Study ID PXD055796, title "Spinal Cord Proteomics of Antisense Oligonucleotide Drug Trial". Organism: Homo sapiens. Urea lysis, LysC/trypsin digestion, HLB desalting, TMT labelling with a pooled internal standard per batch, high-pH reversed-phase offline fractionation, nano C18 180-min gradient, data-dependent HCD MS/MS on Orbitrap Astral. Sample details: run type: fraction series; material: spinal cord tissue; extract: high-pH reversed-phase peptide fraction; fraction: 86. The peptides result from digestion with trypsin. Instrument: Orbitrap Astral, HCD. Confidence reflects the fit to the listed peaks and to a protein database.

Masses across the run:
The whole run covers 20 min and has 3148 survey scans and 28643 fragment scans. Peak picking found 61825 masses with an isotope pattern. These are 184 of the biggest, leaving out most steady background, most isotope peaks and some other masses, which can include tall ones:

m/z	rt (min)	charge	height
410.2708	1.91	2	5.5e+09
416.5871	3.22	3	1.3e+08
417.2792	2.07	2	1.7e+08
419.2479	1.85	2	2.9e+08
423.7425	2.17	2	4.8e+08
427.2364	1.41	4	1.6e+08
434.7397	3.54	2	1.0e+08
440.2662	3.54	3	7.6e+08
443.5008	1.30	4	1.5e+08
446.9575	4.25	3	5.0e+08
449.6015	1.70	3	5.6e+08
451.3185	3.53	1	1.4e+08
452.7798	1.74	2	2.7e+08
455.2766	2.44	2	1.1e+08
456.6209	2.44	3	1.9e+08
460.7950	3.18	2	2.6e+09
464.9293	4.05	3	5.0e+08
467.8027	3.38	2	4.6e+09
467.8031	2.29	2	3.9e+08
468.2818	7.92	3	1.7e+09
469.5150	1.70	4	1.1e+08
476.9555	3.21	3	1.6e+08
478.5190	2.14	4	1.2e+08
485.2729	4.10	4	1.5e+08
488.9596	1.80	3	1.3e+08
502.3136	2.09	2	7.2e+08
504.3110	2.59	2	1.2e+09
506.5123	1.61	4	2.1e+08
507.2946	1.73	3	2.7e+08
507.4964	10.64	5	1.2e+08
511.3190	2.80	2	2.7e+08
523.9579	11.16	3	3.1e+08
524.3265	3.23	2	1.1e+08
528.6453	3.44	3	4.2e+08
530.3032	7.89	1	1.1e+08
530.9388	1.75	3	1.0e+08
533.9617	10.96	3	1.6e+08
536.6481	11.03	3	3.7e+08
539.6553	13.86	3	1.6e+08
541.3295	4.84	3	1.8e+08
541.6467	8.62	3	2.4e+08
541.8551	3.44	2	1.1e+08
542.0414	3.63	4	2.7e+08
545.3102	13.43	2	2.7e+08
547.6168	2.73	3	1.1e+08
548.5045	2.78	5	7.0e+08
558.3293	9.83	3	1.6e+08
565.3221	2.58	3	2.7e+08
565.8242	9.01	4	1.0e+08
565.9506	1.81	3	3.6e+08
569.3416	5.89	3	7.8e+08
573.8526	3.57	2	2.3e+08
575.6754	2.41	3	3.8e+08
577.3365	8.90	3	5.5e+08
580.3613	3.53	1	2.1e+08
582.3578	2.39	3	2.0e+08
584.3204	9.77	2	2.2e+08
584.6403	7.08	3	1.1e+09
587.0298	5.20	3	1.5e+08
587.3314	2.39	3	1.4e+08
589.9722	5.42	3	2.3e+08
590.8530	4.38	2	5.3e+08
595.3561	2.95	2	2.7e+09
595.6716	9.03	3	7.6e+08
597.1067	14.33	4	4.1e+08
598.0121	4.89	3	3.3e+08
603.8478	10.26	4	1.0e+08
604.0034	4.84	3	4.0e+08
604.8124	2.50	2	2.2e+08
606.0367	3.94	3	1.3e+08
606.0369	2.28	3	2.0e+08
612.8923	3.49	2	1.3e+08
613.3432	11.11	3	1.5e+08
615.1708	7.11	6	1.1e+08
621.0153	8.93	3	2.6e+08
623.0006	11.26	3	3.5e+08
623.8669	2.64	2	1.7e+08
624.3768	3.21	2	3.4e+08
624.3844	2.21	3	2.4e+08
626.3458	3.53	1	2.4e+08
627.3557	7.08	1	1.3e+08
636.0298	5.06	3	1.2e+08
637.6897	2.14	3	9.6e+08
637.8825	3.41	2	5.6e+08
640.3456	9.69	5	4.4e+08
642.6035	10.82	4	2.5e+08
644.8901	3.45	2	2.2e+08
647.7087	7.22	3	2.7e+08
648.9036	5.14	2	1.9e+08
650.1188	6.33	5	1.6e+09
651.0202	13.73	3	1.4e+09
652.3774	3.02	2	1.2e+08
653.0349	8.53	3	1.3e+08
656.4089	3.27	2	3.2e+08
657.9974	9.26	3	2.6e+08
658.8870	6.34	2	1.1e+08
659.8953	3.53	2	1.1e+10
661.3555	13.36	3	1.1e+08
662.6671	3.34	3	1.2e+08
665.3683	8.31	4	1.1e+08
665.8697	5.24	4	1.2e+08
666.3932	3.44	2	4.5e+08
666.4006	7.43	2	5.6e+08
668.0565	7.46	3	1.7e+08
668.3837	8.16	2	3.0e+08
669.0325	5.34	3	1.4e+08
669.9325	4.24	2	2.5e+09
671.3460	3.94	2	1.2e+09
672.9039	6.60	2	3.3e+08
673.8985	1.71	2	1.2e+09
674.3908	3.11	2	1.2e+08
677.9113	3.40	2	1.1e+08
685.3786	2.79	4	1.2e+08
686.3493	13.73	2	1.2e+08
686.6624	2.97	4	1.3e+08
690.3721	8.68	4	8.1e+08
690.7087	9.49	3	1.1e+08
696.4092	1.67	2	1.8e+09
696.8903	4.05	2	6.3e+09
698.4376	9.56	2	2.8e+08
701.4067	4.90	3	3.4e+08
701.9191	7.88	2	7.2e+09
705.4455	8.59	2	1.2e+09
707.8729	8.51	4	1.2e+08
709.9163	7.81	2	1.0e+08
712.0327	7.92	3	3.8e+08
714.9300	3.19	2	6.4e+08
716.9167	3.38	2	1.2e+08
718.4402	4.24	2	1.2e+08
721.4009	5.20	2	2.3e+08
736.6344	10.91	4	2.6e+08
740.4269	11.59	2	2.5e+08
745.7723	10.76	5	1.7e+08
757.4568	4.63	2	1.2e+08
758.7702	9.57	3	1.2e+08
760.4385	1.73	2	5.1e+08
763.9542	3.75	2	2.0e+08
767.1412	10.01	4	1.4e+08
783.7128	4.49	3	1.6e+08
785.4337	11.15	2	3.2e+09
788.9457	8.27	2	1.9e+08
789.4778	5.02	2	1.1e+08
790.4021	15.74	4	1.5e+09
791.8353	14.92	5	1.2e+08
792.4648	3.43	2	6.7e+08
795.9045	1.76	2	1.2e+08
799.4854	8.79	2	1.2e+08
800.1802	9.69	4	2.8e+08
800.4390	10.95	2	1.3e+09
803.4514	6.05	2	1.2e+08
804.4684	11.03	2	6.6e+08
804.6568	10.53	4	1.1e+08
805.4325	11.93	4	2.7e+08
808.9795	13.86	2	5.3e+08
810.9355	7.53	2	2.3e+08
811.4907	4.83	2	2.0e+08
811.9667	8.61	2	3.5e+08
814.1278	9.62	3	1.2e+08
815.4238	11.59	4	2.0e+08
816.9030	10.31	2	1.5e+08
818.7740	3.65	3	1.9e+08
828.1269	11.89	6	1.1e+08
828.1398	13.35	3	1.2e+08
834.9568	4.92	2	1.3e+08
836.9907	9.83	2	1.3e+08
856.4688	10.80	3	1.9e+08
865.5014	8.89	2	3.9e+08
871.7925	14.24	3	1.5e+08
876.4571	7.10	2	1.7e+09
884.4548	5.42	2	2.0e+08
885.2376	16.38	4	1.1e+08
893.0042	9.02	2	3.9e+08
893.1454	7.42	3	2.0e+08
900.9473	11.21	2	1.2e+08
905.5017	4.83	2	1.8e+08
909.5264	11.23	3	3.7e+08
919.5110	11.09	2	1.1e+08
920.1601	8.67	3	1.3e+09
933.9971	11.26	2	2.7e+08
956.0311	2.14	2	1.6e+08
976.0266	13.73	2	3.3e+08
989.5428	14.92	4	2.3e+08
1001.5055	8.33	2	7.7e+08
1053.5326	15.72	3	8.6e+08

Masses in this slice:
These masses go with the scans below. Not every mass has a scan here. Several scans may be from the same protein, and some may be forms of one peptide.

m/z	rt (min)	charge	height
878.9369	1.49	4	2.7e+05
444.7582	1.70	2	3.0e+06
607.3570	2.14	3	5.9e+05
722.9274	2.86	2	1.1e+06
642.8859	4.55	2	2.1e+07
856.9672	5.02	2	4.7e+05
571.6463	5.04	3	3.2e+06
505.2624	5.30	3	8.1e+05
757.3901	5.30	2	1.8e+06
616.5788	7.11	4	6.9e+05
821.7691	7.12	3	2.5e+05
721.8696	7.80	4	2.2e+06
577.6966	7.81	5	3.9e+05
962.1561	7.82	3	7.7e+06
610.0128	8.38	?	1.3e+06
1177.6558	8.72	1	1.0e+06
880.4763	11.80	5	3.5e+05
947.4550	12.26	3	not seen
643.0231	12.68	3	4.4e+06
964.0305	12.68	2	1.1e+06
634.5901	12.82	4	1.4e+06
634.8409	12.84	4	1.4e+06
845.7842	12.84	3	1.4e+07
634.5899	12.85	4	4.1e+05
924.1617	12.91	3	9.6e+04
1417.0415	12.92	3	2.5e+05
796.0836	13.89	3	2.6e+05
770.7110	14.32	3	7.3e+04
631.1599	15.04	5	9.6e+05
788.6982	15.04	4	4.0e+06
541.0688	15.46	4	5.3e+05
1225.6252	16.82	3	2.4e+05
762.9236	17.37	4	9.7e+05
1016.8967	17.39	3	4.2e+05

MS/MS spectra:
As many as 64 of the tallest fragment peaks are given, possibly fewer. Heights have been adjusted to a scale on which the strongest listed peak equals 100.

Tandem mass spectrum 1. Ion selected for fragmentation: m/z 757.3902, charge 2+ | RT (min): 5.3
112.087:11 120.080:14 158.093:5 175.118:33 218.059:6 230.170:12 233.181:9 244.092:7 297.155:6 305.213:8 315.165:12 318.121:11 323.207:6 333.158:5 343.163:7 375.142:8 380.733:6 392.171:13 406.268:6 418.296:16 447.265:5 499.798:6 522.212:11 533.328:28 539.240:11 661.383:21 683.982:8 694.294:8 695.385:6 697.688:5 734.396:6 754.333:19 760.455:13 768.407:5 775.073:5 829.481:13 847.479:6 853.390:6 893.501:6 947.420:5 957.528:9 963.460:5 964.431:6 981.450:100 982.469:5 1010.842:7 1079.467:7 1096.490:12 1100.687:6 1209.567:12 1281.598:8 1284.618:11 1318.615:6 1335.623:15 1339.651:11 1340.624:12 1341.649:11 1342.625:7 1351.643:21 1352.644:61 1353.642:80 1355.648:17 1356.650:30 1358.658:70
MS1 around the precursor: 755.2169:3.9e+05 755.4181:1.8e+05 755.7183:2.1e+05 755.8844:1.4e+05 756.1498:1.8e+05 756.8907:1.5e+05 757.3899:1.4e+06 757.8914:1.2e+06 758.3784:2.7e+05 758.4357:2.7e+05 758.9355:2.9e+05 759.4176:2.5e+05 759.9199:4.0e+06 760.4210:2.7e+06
Proposed peptide: (tmtpro)-LDQVSQFGC(cam)R
Confidence: 0.99
Other contenders: none
Peaks accounted for:
* 112.09 = R-17 immonium
* 120.08 = F immonium
* 158.09 = y1-17
* 175.12 = y1
* 218.06 = internal GC(cam)
* 244.09 = internal DQ
* 297.16 = internal QVS-18
* 305.21 = intact tag
* 315.17 = internal QVS
* 318.12 = y2-17
* 333.16 = internal QFG
* 343.16 = internal DQV
* 375.14 = y3-17
* 392.17 = y3
* 418.30 = b1
* 522.21 = y4-17
* 533.33 = b2
* 539.24 = y4
* 661.38 = b3
* 754.33 = y6
* 760.46 = b4
* 829.48 = b5-18
* 847.48 = b5
* 853.39 = y7
* 957.53 = b6-18
* 963.46 = y8-18
* 964.43 = y8-17
* 981.45 = y8
* 1079.47 = y9-17
* 1096.49 = y9
* 1339.65 = b9

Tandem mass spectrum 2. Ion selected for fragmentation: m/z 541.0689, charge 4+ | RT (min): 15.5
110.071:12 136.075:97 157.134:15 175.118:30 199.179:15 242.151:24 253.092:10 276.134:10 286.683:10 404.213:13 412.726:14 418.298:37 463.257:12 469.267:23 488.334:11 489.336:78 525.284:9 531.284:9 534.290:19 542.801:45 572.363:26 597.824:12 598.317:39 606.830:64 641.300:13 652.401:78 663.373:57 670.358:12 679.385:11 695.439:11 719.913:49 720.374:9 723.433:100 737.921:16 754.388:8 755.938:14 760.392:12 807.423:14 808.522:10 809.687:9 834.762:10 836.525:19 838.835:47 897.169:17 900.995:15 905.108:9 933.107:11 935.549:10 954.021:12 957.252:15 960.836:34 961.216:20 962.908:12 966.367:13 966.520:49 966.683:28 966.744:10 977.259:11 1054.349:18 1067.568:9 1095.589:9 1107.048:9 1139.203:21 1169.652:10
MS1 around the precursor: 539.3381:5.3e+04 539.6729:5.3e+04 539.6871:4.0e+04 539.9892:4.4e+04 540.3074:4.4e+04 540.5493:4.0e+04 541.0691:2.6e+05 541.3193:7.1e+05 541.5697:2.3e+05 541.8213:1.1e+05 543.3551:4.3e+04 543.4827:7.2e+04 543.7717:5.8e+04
Proposed peptide: no reliable match

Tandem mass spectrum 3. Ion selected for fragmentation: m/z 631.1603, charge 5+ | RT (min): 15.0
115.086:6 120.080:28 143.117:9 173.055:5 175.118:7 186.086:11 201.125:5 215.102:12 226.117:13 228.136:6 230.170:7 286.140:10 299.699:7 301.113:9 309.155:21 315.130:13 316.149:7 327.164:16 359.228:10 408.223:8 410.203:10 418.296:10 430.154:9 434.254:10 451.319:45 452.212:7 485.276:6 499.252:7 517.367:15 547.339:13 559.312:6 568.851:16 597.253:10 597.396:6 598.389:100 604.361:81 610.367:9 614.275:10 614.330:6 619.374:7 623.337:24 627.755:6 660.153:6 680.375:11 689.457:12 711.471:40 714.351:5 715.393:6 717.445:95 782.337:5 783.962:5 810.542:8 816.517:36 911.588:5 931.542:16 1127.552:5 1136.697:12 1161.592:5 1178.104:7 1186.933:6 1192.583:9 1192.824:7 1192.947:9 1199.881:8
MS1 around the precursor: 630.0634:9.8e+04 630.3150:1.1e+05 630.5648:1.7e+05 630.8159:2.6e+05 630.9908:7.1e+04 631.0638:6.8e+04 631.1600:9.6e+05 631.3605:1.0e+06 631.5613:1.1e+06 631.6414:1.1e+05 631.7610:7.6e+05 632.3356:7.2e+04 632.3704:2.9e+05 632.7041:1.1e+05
Proposed peptide: (tmtpro)-ELGLVDGQELAVADVTTPQTVLFK(tmtpro)
Confidence: 0.99
Other contenders: none
Peaks accounted for:
* 120.08 = F immonium
* 173.06 = internal DG
* 186.09 = internal GQ
* 215.10 = internal VD
* 226.12 = internal PQ
* 286.14 = internal VAD
* 299.70 = y2^2
* 301.11 = internal DGQ
* 309.16 = internal TPQ-18
* 315.13 = internal GQE
* 316.15 = internal DVT
* 327.16 = internal TPQ
* 430.15 = internal DGQE
* 434.25 = b1
* 451.32 = y1
* 547.34 = b2
* 568.85 = y7^2
* 598.39 = y2
* 604.36 = b3
* 610.37 = y8-18^2
* 619.37 = y8^2
* 627.76 = precursor-17^5
* 711.47 = y3
* 717.45 = b4
* 810.54 = y4
* 816.52 = b5
* 911.59 = y5
* 931.54 = b6
* 1136.70 = y7

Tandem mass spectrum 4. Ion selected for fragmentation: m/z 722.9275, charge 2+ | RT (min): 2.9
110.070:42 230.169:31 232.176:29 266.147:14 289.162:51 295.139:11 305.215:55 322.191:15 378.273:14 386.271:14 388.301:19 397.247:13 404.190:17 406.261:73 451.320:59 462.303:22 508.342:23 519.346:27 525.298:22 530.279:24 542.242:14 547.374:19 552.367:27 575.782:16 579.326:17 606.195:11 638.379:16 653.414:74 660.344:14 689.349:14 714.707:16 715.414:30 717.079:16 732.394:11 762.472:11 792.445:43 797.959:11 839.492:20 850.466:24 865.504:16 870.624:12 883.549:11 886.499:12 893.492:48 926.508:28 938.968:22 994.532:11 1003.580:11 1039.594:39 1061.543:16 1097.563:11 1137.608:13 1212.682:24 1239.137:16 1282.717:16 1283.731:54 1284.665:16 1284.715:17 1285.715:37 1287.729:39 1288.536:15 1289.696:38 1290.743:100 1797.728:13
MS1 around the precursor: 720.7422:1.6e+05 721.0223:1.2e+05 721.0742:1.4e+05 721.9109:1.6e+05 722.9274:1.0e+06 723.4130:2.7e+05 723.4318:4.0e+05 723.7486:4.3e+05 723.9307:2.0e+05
Proposed peptide: (tmtpro)-TLSDATTK(tmtpro)
Confidence: 0.98
Other contenders: none
Peaks accounted for:
* 305.22 = intact tag
* 378.27 = a1
* 406.26 = b1
* 451.32 = y1
* 519.35 = b2
* 552.37 = y2
* 653.41 = y3
* 792.45 = b5
* 839.49 = y5
* 893.49 = b6
* 926.51 = y6
* 994.53 = b7
* 1039.59 = y7

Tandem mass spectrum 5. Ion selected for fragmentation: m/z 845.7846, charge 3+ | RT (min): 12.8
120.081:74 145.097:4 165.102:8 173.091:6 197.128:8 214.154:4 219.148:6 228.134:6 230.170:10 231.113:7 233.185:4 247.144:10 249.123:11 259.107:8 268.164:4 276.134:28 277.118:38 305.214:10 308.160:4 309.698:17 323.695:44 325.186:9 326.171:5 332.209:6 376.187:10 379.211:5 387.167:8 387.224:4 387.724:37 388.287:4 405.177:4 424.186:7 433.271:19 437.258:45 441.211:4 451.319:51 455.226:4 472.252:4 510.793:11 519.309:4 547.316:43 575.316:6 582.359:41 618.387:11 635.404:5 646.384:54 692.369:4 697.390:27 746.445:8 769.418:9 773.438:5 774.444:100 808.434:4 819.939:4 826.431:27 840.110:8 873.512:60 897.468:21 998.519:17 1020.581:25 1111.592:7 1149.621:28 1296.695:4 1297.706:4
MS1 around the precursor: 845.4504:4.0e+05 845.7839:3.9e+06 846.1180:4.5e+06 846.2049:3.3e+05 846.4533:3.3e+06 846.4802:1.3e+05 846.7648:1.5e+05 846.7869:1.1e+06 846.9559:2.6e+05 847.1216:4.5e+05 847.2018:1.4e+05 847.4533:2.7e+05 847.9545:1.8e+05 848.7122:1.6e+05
Proposed peptide: (tmtpro)-QNVQVFEFQLTAEDMK(tmtpro)
Confidence: 0.99
Other contenders: none
Peaks accounted for:
* 120.08 = F immonium
* 145.10 = internal TA-28
* 173.09 = internal TA
* 219.15 = internal VF-28
* 228.13 = internal VQ
* 247.14 = internal VF
* 249.12 = internal FE-28
* 259.11 = internal FE-18
* 276.13 = internal FQ
* 277.12 = internal FE
* 305.21 = intact tag
* 376.19 = internal VFE
* 387.17 = internal EFQ-18
* 405.18 = internal EFQ
* 424.19 = internal FEF
* 433.27 = b1
* 451.32 = y1
* 547.32 = b2
* 582.36 = y2
* 618.39 = a3
* 646.38 = b3
* 697.39 = y3
* 746.45 = a4
* 774.44 = b4
* 826.43 = y4
* 840.11 = precursor-17^3
* 873.51 = b5
* 897.47 = y5
* 998.52 = y6
* 1020.58 = b6
* 1111.59 = y7
* 1149.62 = b7
* 1296.70 = b8
* 1297.71 = b8 iso1

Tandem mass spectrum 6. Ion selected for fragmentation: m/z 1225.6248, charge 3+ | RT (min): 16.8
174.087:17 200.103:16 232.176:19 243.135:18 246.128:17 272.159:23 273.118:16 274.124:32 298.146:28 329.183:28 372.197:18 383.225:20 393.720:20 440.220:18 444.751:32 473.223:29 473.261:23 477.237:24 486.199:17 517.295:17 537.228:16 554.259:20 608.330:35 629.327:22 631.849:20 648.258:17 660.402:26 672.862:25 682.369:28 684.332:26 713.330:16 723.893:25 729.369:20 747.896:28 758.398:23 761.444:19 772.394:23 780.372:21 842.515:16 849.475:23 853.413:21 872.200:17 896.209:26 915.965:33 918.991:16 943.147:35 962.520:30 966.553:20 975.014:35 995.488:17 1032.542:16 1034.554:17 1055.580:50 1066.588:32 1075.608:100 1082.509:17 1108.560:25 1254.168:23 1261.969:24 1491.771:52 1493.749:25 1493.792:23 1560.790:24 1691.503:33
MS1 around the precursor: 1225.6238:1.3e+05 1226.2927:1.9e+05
Proposed peptide: (tmtpro)-QVQTSGGLWTEC(cam)IAQLSPEQQAAIQELLNSA
Confidence: 0.60
Other contenders: none
Peaks accounted for:
* 273.12 = y3-18
* 517.30 = y5
* 660.40 = b3
* 761.44 = b4
* 962.52 = b7
* 1075.61 = b8
* 1491.77 = b11
* 1493.75 = y14-18

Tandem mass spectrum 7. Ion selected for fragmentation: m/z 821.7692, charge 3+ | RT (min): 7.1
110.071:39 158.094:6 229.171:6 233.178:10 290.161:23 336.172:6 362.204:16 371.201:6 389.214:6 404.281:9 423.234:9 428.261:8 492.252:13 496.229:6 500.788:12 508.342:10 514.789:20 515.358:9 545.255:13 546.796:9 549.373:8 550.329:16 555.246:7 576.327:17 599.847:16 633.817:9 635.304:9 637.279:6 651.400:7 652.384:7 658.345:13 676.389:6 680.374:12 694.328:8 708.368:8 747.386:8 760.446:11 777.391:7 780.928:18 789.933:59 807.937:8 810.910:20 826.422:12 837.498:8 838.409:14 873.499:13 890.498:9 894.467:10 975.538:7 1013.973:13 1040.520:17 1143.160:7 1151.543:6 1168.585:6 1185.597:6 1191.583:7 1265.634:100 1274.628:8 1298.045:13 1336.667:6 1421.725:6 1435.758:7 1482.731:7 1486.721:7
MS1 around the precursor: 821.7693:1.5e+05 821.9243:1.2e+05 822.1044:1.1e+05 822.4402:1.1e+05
Proposed peptide: (tmtpro)-AEATTLHVAPQGTAMAVSTFR
Confidence: 0.90
Other contenders: none
Peaks accounted for:
* 110.07 = H immonium
* 158.09 = y1-17
* 423.23 = y3
* 492.25 = y9^2
* 514.79 = b7^2
* 576.33 = b3
* 599.85 = b9^2
* 680.37 = y6
* 873.50 = b6-18
* 1040.52 = y10
* 1151.54 = y11-17
* 1168.59 = y11
* 1265.63 = y12
* 1336.67 = y13

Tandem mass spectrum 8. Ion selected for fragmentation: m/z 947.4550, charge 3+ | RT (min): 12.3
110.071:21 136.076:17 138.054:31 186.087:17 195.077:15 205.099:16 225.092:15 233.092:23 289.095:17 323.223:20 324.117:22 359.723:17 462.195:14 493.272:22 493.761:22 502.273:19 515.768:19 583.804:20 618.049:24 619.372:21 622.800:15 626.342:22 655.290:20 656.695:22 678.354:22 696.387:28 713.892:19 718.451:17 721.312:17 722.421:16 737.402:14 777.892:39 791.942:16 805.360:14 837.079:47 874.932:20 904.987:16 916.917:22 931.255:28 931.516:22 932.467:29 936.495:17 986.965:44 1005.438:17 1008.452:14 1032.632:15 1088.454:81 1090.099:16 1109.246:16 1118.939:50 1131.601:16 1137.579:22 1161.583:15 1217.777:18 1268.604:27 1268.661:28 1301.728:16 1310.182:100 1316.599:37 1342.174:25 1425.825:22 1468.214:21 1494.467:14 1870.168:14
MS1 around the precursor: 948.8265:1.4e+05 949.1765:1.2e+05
Proposed peptide: (tmtpro)-SQVVLTMTNMDPVDTATYYC(cam)AR
Confidence: 0.60
Other contenders: none
Peaks accounted for:
* 136.08 = Y immonium
* 619.37 = b3
* 718.45 = b4
* 1005.44 = y8
* 1316.60 = y11

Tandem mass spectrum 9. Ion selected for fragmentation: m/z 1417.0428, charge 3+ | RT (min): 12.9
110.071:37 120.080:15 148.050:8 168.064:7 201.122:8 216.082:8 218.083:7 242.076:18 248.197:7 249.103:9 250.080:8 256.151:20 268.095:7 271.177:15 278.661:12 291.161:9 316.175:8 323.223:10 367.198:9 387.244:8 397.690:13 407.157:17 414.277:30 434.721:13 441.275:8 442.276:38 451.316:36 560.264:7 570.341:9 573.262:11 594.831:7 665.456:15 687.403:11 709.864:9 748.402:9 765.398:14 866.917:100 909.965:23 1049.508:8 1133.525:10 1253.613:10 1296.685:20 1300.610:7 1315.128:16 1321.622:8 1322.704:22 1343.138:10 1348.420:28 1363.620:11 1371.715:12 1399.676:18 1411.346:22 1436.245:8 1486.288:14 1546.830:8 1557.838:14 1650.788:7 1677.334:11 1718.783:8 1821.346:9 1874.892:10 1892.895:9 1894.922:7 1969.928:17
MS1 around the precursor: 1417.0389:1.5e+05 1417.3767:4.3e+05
Proposed peptide: (tmtpro)-HQYYNQEWTLWDRFEVQGLQPNGEEMTLK(tmtpro) with an M+1 precursor
Confidence: 0.80
Other contenders: none
Peaks accounted for:
* 110.07 = H immonium
* 120.08 = F immonium
* 367.20 = b3^2
* 414.28 = a1
* 442.28 = b1
* 451.32 = y1
* 570.34 = b2
* 665.46 = y3
* 1322.70 = y9
* 1343.14 = b18^2
* 1399.68 = b19^2
* 1546.83 = y11-17
* 1650.79 = b10-17
* 1894.92 = y28-18^2

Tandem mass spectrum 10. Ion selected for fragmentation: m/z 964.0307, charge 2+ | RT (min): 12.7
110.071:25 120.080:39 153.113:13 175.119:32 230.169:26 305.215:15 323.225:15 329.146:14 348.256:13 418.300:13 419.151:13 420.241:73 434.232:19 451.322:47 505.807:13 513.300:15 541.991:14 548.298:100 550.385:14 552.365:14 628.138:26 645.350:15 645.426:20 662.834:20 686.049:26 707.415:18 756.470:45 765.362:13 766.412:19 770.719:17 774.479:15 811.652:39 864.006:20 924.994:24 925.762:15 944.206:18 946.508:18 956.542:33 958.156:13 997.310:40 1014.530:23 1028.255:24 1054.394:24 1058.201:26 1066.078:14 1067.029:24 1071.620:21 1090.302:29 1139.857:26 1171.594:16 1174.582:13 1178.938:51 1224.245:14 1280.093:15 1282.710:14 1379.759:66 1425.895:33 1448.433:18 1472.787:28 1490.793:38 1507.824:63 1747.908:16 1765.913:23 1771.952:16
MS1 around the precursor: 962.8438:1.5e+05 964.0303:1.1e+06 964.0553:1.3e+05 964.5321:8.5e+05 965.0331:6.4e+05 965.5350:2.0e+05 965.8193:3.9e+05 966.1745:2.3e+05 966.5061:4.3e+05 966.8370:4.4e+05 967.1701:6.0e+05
Proposed peptide: (tmtpro)-DQPPNSVEGLLNALR
Confidence: 0.90
Other contenders: none
Peaks accounted for:
* 175.12 = y1
* 305.22 = intact tag
* 420.24 = b1
* 548.30 = b2
* 645.35 = b3
* 756.47 = y7
* 1071.62 = y10
* 1171.59 = b8
* 1282.71 = y12
* 1379.76 = y13
* 1490.79 = y14-17
* 1507.82 = y14

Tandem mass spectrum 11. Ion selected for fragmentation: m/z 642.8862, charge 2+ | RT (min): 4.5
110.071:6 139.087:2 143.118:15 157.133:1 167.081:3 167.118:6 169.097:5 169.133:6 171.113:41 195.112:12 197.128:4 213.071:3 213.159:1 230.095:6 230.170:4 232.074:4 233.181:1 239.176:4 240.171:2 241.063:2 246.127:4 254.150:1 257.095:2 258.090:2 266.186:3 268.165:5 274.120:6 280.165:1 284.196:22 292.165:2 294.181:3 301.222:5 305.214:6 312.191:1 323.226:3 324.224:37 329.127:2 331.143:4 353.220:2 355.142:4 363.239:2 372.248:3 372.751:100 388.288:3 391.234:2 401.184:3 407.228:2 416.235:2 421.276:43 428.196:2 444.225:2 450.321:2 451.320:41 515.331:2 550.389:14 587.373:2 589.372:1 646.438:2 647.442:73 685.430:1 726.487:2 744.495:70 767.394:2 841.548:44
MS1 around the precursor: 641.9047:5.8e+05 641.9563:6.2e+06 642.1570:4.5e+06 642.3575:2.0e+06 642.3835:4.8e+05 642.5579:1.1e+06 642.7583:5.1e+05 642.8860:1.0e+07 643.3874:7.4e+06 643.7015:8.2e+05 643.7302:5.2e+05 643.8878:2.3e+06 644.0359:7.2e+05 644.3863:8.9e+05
Proposed peptide: AVLC(cam)PPPVK(tmtpro)
Confidence: 0.99
Other contenders: none
Peaks accounted for:
* 143.12 = a2
* 167.12 = internal PP-28
* 169.13 = internal PV-28
* 171.11 = b2
* 195.11 = internal PP
* 197.13 = internal PV
* 213.16 = internal VL
* 230.10 = internal C(cam)P-28
* 246.13 = internal LC(cam)-28
* 258.09 = internal C(cam)P
* 266.19 = b3-18
* 274.12 = internal LC(cam)
* 284.20 = b3
* 292.17 = internal PPP
* 294.18 = internal PPV
* 305.21 = intact tag
* 355.14 = internal C(cam)PP
* 372.75 = y4^2
* 391.23 = internal PPPV
* 416.24 = a4
* 421.28 = y5^2
* 444.23 = b4
* 451.32 = y1
* 550.39 = y2
* 647.44 = y3
* 726.49 = y4-18
* 744.50 = y4
* 841.55 = y5

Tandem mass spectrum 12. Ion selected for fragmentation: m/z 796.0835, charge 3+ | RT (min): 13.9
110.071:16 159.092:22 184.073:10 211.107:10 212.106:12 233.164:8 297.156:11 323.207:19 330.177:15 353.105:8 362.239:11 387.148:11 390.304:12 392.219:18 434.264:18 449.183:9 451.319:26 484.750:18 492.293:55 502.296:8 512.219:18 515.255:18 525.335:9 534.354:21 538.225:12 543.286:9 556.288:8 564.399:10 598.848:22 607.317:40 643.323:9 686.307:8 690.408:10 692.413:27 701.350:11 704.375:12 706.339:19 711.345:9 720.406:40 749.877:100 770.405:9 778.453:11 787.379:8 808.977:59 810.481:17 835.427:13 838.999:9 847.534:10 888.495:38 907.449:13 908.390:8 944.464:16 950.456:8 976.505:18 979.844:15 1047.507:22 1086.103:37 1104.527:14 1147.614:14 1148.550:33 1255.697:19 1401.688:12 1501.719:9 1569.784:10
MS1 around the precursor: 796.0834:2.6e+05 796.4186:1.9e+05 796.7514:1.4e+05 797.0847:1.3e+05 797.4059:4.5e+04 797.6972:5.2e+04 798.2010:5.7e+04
Proposed peptide: (tmtpro)-GMNLPAPPGVTPDDLDAFVR
Confidence: 0.99
Other contenders: none
Peaks accounted for:
* 362.24 = b1
* 492.29 = y4
* 515.26 = y9-18^2
* 607.32 = b3
* 701.35 = y13^2
* 720.41 = b4
* 749.88 = y14^2
* 835.43 = y7
* 888.50 = b6
* 950.46 = y8
* 1047.51 = y9
* 1148.55 = y10
* 1401.69 = y13
* 1569.78 = y15

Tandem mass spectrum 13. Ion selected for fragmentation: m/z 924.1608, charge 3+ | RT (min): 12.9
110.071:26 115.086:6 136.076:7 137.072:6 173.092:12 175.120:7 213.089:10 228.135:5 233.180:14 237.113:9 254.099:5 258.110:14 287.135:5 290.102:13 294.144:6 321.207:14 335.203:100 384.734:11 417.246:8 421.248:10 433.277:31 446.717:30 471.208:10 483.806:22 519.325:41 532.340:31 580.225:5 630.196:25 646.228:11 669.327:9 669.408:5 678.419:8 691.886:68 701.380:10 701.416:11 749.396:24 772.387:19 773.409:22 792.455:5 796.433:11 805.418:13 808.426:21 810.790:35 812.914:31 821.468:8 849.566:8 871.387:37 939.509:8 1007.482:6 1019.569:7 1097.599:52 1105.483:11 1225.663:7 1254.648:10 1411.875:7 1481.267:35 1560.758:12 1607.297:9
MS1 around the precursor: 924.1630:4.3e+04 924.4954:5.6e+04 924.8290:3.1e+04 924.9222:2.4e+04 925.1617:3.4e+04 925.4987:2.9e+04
Proposed peptide: (tmtpro)-GAVHVVVAETDYQSFAVLYLER
Confidence: 0.99
Other contenders: none
Peaks accounted for:
* 110.07 = H immonium
* 136.08 = Y immonium
* 175.12 = y1
* 287.14 = y2-17
* 335.20 = b4^2
* 384.73 = b5^2
* 417.25 = y3
* 433.28 = b2
* 483.81 = b7^2
* 519.33 = b8^2
* 532.34 = b3
* 669.41 = b4
* 691.89 = b11^2
* 773.41 = b12^2
* 792.46 = y6
* 1097.60 = y9
* 1225.66 = y10

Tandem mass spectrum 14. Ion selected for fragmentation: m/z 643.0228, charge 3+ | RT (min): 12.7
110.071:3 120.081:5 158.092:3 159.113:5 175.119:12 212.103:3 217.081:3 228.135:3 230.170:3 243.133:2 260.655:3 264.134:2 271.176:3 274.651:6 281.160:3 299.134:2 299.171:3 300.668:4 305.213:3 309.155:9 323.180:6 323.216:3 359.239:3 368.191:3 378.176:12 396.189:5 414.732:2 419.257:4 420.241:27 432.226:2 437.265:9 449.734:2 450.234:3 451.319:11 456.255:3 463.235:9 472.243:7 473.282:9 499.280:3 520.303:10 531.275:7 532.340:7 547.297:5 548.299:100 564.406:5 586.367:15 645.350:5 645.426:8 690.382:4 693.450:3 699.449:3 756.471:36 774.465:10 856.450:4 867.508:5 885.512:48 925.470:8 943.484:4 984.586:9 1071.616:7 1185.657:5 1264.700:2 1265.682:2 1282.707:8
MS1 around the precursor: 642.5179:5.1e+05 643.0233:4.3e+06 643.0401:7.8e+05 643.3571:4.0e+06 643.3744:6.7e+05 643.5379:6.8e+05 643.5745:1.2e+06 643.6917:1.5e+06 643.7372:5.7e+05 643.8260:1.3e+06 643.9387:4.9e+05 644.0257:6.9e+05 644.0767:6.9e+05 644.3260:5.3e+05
The same neutral mass as scan 10, in a different charge state and at about the same time. Recurring here: scan 10's b1, b2, b3, y1, y7, y10 and y12.
Proposed peptide: (tmtpro)-DQPPNSVEGLLNALR
Confidence: 0.99
Other contenders: none
Peaks accounted for:
* 158.09 = y1-17
* 175.12 = y1
* 212.10 = internal PN
* 228.14 = internal LN
* 271.18 = y2-17
* 299.13 = internal PNS
* 299.17 = internal LNA
* 305.21 = intact tag
* 309.16 = internal PPN
* 359.24 = y3
* 396.19 = internal PPNS
* 420.24 = b1
* 456.26 = y4-17
* 473.28 = y4
* 520.30 = a2
* 531.28 = b2-17
* 548.30 = b2
* 586.37 = y5
* 645.35 = b3
* 690.38 = y13^2
* 699.45 = y6
* 756.47 = y7
* 856.45 = b5
* 867.51 = y8-18
* 885.51 = y8
* 925.47 = b6-18
* 943.48 = b6
* 984.59 = y9
* 1071.62 = y10
* 1185.66 = y11
* 1264.70 = y12-18
* 1265.68 = y12-17
* 1282.71 = y12

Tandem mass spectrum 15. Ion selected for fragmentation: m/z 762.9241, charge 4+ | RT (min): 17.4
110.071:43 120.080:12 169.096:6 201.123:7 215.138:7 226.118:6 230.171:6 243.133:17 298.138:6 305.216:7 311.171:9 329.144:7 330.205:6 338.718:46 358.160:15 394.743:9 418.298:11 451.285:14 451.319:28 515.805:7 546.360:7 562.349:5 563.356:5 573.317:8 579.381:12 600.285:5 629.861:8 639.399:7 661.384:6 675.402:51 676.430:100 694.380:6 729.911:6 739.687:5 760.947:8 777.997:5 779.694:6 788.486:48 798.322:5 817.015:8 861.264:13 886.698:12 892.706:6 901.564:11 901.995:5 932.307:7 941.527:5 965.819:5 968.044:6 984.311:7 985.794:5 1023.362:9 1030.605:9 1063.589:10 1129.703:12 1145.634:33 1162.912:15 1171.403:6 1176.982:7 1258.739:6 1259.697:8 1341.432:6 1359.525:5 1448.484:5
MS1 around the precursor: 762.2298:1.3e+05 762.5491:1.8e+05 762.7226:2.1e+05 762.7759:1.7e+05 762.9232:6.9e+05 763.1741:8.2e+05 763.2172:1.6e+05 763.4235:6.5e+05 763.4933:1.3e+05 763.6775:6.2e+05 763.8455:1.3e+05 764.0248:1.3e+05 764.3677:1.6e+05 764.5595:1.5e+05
Proposed peptide: (tmtpro)-IQEIIEDLEAQVTLEC(cam)AIPQK(tmtpro)
Confidence: 0.99
Other contenders: none
Peaks accounted for:
* 201.12 = internal VT
* 215.14 = internal TL
* 226.12 = internal PQ
* 243.13 = internal EI
* 305.22 = intact tag
* 329.14 = internal EAQ
* 330.21 = y3-17^2
* 338.72 = y3^2
* 358.16 = internal IED
* 418.30 = b1
* 451.32 = y1
* 546.36 = b2
* 562.35 = y2-17
* 579.38 = y2
* 675.40 = b3
* 676.43 = y3
* 788.49 = b4
* 901.56 = b5
* 1030.61 = b6
* 1145.63 = b7
* 1258.74 = b8

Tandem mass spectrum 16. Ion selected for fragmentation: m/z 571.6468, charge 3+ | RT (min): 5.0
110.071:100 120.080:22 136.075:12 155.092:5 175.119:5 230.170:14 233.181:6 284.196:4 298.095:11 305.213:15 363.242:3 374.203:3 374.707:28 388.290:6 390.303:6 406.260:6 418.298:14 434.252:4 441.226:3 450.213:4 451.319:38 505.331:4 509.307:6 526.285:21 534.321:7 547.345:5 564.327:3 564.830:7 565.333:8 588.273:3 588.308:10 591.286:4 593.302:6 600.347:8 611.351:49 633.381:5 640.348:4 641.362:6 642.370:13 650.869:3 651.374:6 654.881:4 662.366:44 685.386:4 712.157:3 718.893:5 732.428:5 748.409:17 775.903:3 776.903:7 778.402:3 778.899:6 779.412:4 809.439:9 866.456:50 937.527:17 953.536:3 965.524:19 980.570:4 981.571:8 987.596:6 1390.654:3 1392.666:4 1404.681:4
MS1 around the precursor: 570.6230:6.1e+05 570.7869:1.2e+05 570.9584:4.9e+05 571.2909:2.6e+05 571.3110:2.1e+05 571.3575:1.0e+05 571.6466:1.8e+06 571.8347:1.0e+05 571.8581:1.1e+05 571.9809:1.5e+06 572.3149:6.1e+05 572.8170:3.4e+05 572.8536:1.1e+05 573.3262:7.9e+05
Proposed peptide: (tmtpro)-IEDFGVHC(cam)K(tmtpro)
Confidence: 0.99
Other contenders: none
Peaks accounted for:
* 110.07 = H immonium
* 120.08 = F immonium
* 298.10 = internal HC(cam)
* 305.21 = intact tag
* 374.71 = y3^2
* 390.30 = a1
* 418.30 = b1
* 441.23 = internal FGVH
* 451.32 = y1
* 526.29 = y6^2
* 547.35 = b2
* 611.35 = y2
* 662.37 = b3
* 748.41 = y3
* 809.44 = b4
* 866.46 = b5
* 937.53 = a6
* 965.52 = b6

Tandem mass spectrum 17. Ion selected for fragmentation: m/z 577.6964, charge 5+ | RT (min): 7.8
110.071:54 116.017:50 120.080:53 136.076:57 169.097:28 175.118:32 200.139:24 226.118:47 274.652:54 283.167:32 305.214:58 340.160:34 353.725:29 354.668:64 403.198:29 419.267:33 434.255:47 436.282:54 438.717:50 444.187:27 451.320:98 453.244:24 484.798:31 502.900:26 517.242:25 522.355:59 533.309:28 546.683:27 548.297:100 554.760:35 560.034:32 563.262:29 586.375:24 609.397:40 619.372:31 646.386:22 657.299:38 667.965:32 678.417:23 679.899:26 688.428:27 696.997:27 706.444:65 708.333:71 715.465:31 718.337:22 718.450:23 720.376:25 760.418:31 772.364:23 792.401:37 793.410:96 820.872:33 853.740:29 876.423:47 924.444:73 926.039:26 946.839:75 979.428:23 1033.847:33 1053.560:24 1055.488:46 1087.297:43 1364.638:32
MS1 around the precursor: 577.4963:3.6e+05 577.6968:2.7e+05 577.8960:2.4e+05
Proposed peptide: (tmtpro)-ENC(cam)PAC(cam)SQLPQNIQFSPSAK(tmtpro)
Confidence: 0.90
Other contenders: none
Peaks accounted for:
* 120.08 = F immonium
* 305.21 = intact tag
* 340.16 = internal PQN
* 353.73 = y4^2
* 434.26 = b1
* 451.32 = y1
* 453.24 = internal LPQN
* 522.36 = y2
* 548.30 = b2
* 609.40 = y3
* 657.30 = internal PAC(cam)SQL
* 688.43 = y4-18
* 706.44 = y4
* 708.33 = b3
* 876.42 = b5
* 1364.64 = b9

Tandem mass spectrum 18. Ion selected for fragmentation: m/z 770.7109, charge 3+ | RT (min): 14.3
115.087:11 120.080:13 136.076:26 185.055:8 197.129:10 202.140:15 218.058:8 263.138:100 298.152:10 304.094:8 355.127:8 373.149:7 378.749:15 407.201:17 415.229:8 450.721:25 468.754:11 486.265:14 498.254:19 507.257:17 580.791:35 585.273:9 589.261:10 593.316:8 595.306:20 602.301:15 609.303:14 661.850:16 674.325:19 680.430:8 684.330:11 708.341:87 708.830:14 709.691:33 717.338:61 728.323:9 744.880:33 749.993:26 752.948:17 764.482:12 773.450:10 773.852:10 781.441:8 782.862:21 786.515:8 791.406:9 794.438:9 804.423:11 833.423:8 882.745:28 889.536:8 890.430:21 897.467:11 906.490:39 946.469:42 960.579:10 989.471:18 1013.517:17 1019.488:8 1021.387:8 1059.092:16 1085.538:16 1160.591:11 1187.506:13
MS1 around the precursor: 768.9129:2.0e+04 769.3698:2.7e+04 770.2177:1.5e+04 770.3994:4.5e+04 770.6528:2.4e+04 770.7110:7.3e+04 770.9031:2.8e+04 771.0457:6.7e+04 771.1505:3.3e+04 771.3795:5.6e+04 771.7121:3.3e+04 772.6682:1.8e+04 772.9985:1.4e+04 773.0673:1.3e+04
Proposed peptide: (tmtpro)-C(cam)HPNSIFGESMIEIGAPF
Confidence: 0.99
Other contenders: none
Peaks accounted for:
* 120.08 = F immonium
* 263.14 = y2
* 407.20 = b4^2
* 450.72 = b5^2
* 498.25 = b6-18^2
* 507.26 = b6^2
* 580.79 = b7^2
* 602.30 = b2
* 609.30 = b8^2
* 708.34 = b10-18^2
* 708.83 = b10-17^2
* 717.34 = b10^2
* 773.85 = b11-18^2
* 782.86 = b11^2
* 946.47 = y9-18
* 1013.52 = b6
* 1160.59 = b7

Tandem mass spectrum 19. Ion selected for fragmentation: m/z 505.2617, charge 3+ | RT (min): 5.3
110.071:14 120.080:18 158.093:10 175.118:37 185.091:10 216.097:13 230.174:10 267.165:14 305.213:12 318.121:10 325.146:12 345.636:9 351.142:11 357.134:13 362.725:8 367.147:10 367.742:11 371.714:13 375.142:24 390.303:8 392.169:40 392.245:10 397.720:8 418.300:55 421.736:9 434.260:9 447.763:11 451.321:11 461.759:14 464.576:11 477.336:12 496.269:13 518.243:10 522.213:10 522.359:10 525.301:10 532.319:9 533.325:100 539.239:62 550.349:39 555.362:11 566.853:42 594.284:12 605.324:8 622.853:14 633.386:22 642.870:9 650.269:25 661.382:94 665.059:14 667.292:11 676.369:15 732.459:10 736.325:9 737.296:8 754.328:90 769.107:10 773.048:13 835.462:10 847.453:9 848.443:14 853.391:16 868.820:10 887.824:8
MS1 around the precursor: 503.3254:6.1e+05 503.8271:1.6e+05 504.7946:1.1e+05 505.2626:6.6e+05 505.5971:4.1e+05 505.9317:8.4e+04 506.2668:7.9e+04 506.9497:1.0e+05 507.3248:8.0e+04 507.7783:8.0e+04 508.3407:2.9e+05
Same neutral mass as scan 1, at another charge and at about the same time. Shared peaks include that scan's b1, b2, b3, y1, y3, y4, y6 and y7.
Proposed peptide: (tmtpro)-LDQVSQFGC(cam)R
Confidence: 0.99
Other contenders: none
Peaks accounted for:
* 120.08 = F immonium
* 158.09 = y1-17
* 175.12 = y1
* 216.10 = internal SQ
* 305.21 = intact tag
* 318.12 = y2-17
* 375.14 = y3-17
* 390.30 = a1
* 392.17 = y3
* 418.30 = b1
* 522.21 = y4-17
* 533.33 = b2
* 539.24 = y4
* 633.39 = a3
* 650.27 = y5-17
* 661.38 = b3
* 667.29 = y5
* 736.33 = y6-18
* 737.30 = y6-17
* 754.33 = y6
* 853.39 = y7

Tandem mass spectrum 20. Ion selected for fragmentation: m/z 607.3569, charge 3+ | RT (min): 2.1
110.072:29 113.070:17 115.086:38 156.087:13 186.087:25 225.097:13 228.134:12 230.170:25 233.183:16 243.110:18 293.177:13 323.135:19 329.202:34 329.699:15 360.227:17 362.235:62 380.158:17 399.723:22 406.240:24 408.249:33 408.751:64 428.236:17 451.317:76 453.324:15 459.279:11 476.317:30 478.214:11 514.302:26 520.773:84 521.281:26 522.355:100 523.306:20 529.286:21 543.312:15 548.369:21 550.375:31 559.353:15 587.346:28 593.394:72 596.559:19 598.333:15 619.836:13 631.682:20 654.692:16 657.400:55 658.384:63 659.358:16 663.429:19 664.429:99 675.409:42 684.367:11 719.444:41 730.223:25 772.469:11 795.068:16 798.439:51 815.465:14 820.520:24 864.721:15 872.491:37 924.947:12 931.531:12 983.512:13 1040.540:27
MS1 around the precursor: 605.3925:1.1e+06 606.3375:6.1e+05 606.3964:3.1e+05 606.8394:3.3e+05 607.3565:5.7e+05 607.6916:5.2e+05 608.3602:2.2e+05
Proposed peptide: (tmtpro)-GPQAR(cit)GQGVAAAK(tmtpro)
Confidence: 0.90
Other contenders: none
Peaks accounted for:
* 186.09 = internal GQ
* 228.13 = internal GVA
* 243.11 = internal GQG
* 362.24 = b1
* 399.72 = b5-17^2
* 428.24 = b6-17^2
* 451.32 = y1
* 520.77 = b8-17^2
* 522.36 = y2
* 529.29 = b8^2
* 559.35 = a3
* 587.35 = b3
* 593.39 = y3
* 658.38 = b4
* 664.43 = y4
* 798.44 = b5-17
* 815.47 = b5
* 820.52 = y6
* 872.49 = b6
* 983.51 = b7-17
* 1040.54 = b8-17

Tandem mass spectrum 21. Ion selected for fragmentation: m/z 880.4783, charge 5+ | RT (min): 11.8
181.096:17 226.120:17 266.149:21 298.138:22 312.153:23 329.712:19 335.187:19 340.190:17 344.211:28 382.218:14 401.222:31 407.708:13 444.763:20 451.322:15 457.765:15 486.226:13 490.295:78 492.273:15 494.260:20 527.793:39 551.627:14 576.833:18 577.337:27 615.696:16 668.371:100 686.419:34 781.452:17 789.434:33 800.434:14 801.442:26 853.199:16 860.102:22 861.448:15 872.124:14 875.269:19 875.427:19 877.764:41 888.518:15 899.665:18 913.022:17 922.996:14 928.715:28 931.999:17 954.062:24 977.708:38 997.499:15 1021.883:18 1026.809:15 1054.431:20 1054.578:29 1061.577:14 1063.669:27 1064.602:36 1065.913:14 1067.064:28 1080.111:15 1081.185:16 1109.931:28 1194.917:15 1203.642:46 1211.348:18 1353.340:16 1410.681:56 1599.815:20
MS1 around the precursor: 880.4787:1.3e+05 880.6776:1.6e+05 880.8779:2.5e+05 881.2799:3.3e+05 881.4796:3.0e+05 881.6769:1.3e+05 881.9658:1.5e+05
Proposed peptide: (tmtpro)-GQPVDLSAMPPAPEDLK(tmtpro)PQQASQAPTAPSVIPPAVER
Confidence: 0.60
Other contenders: none
Peaks accounted for:
* 266.15 = internal PPA
* 298.14 = internal APE
* 312.15 = internal PVD
* 490.30 = b2
* 494.26 = internal PPAVE
* 668.37 = y6
* 686.42 = b4
* 781.45 = y7
* 801.44 = b5
* 1054.58 = b8-18
* 1064.60 = y10
* 1065.91 = y28^3
* 1203.64 = b9

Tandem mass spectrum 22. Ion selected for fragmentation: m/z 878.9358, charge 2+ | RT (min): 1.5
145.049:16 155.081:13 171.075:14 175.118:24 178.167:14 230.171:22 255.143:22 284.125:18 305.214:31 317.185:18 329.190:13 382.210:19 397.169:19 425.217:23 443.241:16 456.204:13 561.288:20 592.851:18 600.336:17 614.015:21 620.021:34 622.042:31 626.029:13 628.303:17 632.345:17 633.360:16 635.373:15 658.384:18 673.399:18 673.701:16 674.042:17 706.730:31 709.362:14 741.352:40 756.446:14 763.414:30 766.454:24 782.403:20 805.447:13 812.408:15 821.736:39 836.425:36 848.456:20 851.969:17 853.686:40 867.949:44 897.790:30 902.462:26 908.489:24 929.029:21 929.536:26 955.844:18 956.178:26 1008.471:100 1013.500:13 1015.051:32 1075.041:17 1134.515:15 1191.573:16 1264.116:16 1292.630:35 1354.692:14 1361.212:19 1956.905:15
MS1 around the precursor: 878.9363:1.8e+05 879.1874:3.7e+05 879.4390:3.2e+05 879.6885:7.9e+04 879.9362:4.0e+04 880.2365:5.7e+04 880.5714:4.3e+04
Proposed peptide: unassigned

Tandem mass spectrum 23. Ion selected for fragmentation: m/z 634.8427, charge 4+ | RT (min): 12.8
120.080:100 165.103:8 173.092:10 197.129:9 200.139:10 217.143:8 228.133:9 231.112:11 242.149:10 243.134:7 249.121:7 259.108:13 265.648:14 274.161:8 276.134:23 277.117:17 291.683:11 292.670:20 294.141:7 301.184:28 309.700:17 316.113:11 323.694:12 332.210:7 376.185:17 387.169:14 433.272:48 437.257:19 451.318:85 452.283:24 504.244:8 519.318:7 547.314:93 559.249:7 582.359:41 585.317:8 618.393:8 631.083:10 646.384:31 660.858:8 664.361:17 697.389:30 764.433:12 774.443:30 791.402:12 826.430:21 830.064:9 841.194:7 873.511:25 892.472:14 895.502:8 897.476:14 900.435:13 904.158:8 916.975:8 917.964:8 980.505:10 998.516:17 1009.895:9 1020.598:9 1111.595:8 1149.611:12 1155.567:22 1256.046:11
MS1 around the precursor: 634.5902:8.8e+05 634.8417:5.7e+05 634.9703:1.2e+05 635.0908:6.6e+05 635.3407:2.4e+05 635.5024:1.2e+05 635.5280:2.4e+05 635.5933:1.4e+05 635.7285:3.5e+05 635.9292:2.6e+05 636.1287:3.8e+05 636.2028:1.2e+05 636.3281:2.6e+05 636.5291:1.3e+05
Proposed peptide: (tmtpro)-QNVQVFEFQLTAEDMK(tmtpro) with an M+1 precursor
Confidence: 0.99
Other contenders: none
Peaks accounted for:
* 120.08 = F immonium
* 173.09 = internal TA
* 200.14 = internal VQ-28
* 228.13 = internal VQ
* 242.15 = internal QL
* 249.12 = internal FE-28
* 259.11 = internal FE-18
* 276.13 = internal FQ
* 277.12 = internal FE
* 291.68 = y2^2
* 316.11 = internal AED
* 376.19 = internal VFE
* 433.27 = b1
* 451.32 = y1
* 504.24 = internal QVFE
* 519.32 = a2
* 547.31 = b2
* 582.36 = y2
* 618.39 = a3
* 646.38 = b3
* 697.39 = y3
* 774.44 = b4
* 826.43 = y4
* 873.51 = b5
* 897.48 = y5
* 980.51 = y6-18
* 998.52 = y6
* 1111.60 = y7
* 1149.61 = b7

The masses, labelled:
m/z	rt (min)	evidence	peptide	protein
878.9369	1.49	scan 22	unknown	-
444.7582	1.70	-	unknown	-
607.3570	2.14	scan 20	(tmtpro)-GPQAR(cit)GQGVAAAK(tmtpro)	CC2D1B
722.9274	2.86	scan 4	(tmtpro)-TLSDATTK(tmtpro)	CYRIB
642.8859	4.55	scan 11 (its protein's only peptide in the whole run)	AVLC(cam)PPPVK(tmtpro)	RAC1 (or a close relative) (rests on one peptide)
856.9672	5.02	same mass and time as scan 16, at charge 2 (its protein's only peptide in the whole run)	(tmtpro)-IEDFGVHC(cam)K(tmtpro)	COPS5 (rests on one peptide)
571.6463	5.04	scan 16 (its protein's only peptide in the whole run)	(tmtpro)-IEDFGVHC(cam)K(tmtpro)	COPS5 (rests on one peptide)
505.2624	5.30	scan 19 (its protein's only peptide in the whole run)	(tmtpro)-LDQVSQFGC(cam)R	OGA (rests on one peptide)
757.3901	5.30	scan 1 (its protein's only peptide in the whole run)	(tmtpro)-LDQVSQFGC(cam)R	OGA (rests on one peptide)
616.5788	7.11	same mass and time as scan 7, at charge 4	(tmtpro)-AEATTLHVAPQGTAMAVSTFR	C8G
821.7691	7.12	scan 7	(tmtpro)-AEATTLHVAPQGTAMAVSTFR	C8G
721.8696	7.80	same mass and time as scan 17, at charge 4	(tmtpro)-ENC(cam)PAC(cam)SQLPQNIQFSPSAK(tmtpro)	UBA3
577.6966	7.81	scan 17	(tmtpro)-ENC(cam)PAC(cam)SQLPQNIQFSPSAK(tmtpro)	UBA3
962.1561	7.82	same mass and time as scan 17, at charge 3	(tmtpro)-ENC(cam)PAC(cam)SQLPQNIQFSPSAK(tmtpro)	UBA3
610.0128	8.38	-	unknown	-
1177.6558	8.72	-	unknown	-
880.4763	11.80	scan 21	(tmtpro)-GQPVDLSAMPPAPEDLK(tmtpro)PQQASQAPTAPSVIPPAVER (uncertain)	CC2D1B, if the peptide is right
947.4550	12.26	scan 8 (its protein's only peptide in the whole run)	(tmtpro)-SQVVLTMTNMDPVDTATYYC(cam)AR (uncertain)	IGHV2-26, if the peptide is right (rests on one peptide)
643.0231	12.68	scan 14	(tmtpro)-DQPPNSVEGLLNALR	CYRIB
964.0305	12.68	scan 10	(tmtpro)-DQPPNSVEGLLNALR	CYRIB
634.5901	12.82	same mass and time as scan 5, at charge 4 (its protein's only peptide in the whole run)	(tmtpro)-QNVQVFEFQLTAEDMK(tmtpro)	AKR1C3 (rests on one peptide)
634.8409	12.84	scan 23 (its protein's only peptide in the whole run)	(tmtpro)-QNVQVFEFQLTAEDMK(tmtpro) with an M+1 precursor	AKR1C3 (rests on one peptide)
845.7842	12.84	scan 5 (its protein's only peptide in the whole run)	(tmtpro)-QNVQVFEFQLTAEDMK(tmtpro)	AKR1C3 (rests on one peptide)
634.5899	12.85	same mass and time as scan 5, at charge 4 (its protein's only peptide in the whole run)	(tmtpro)-QNVQVFEFQLTAEDMK(tmtpro)	AKR1C3 (rests on one peptide)
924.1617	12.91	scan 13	(tmtpro)-GAVHVVVAETDYQSFAVLYLER	C8G
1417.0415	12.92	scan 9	(tmtpro)-HQYYNQEWTLWDRFEVQGLQPNGEEMTLK(tmtpro) with an M+1 precursor (uncertain)	UBA1, if the peptide is right
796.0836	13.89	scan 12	(tmtpro)-GMNLPAPPGVTPDDLDAFVR	CC2D1B
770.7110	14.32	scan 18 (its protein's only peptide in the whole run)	(tmtpro)-C(cam)HPNSIFGESMIEIGAPF	PTGS1 (rests on one peptide)
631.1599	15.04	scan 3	(tmtpro)-ELGLVDGQELAVADVTTPQTVLFK(tmtpro)	UBA3
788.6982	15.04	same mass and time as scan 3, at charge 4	(tmtpro)-ELGLVDGQELAVADVTTPQTVLFK(tmtpro)	UBA3
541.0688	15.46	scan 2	unknown	-
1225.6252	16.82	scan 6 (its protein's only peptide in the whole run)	(tmtpro)-QVQTSGGLWTEC(cam)IAQLSPEQQAAIQELLNSA (uncertain)	IPO5, if the peptide is right (rests on one peptide)
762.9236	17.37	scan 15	(tmtpro)-IQEIIEDLEAQVTLEC(cam)AIPQK(tmtpro)	HDLBP
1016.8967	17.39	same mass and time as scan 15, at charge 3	(tmtpro)-IQEIIEDLEAQVTLEC(cam)AIPQK(tmtpro)	HDLBP

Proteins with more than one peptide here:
- Scans 3 and 17: 2 peptides of NEDD8-activating enzyme E1 catalytic subunit (UBA3, Q8TBC4). These scans cover residues 362-381 and 435-458 of its 463 residues.
- Scans 4, 10 and 14: 2 peptides of CYFIP-related Rac1 interactor B (CYRIB, Q9NUQ9). These scans cover residues 200-207 and 290-304 of its 324 residues.
- Scans 7 and 13: 2 peptides of Complement component C8 gamma chain (C8G, P07360). These scans cover residues 70-90 and 121-142 of its 202 residues.
- Scans 12 and 20: 2 peptides of Coiled-coil and C2 domain-containing protein 1B (CC2D1B, Q5T0F9). These scans cover residues 10-22 and 708-727 of its 858 residues. Scan 21 may belong here too.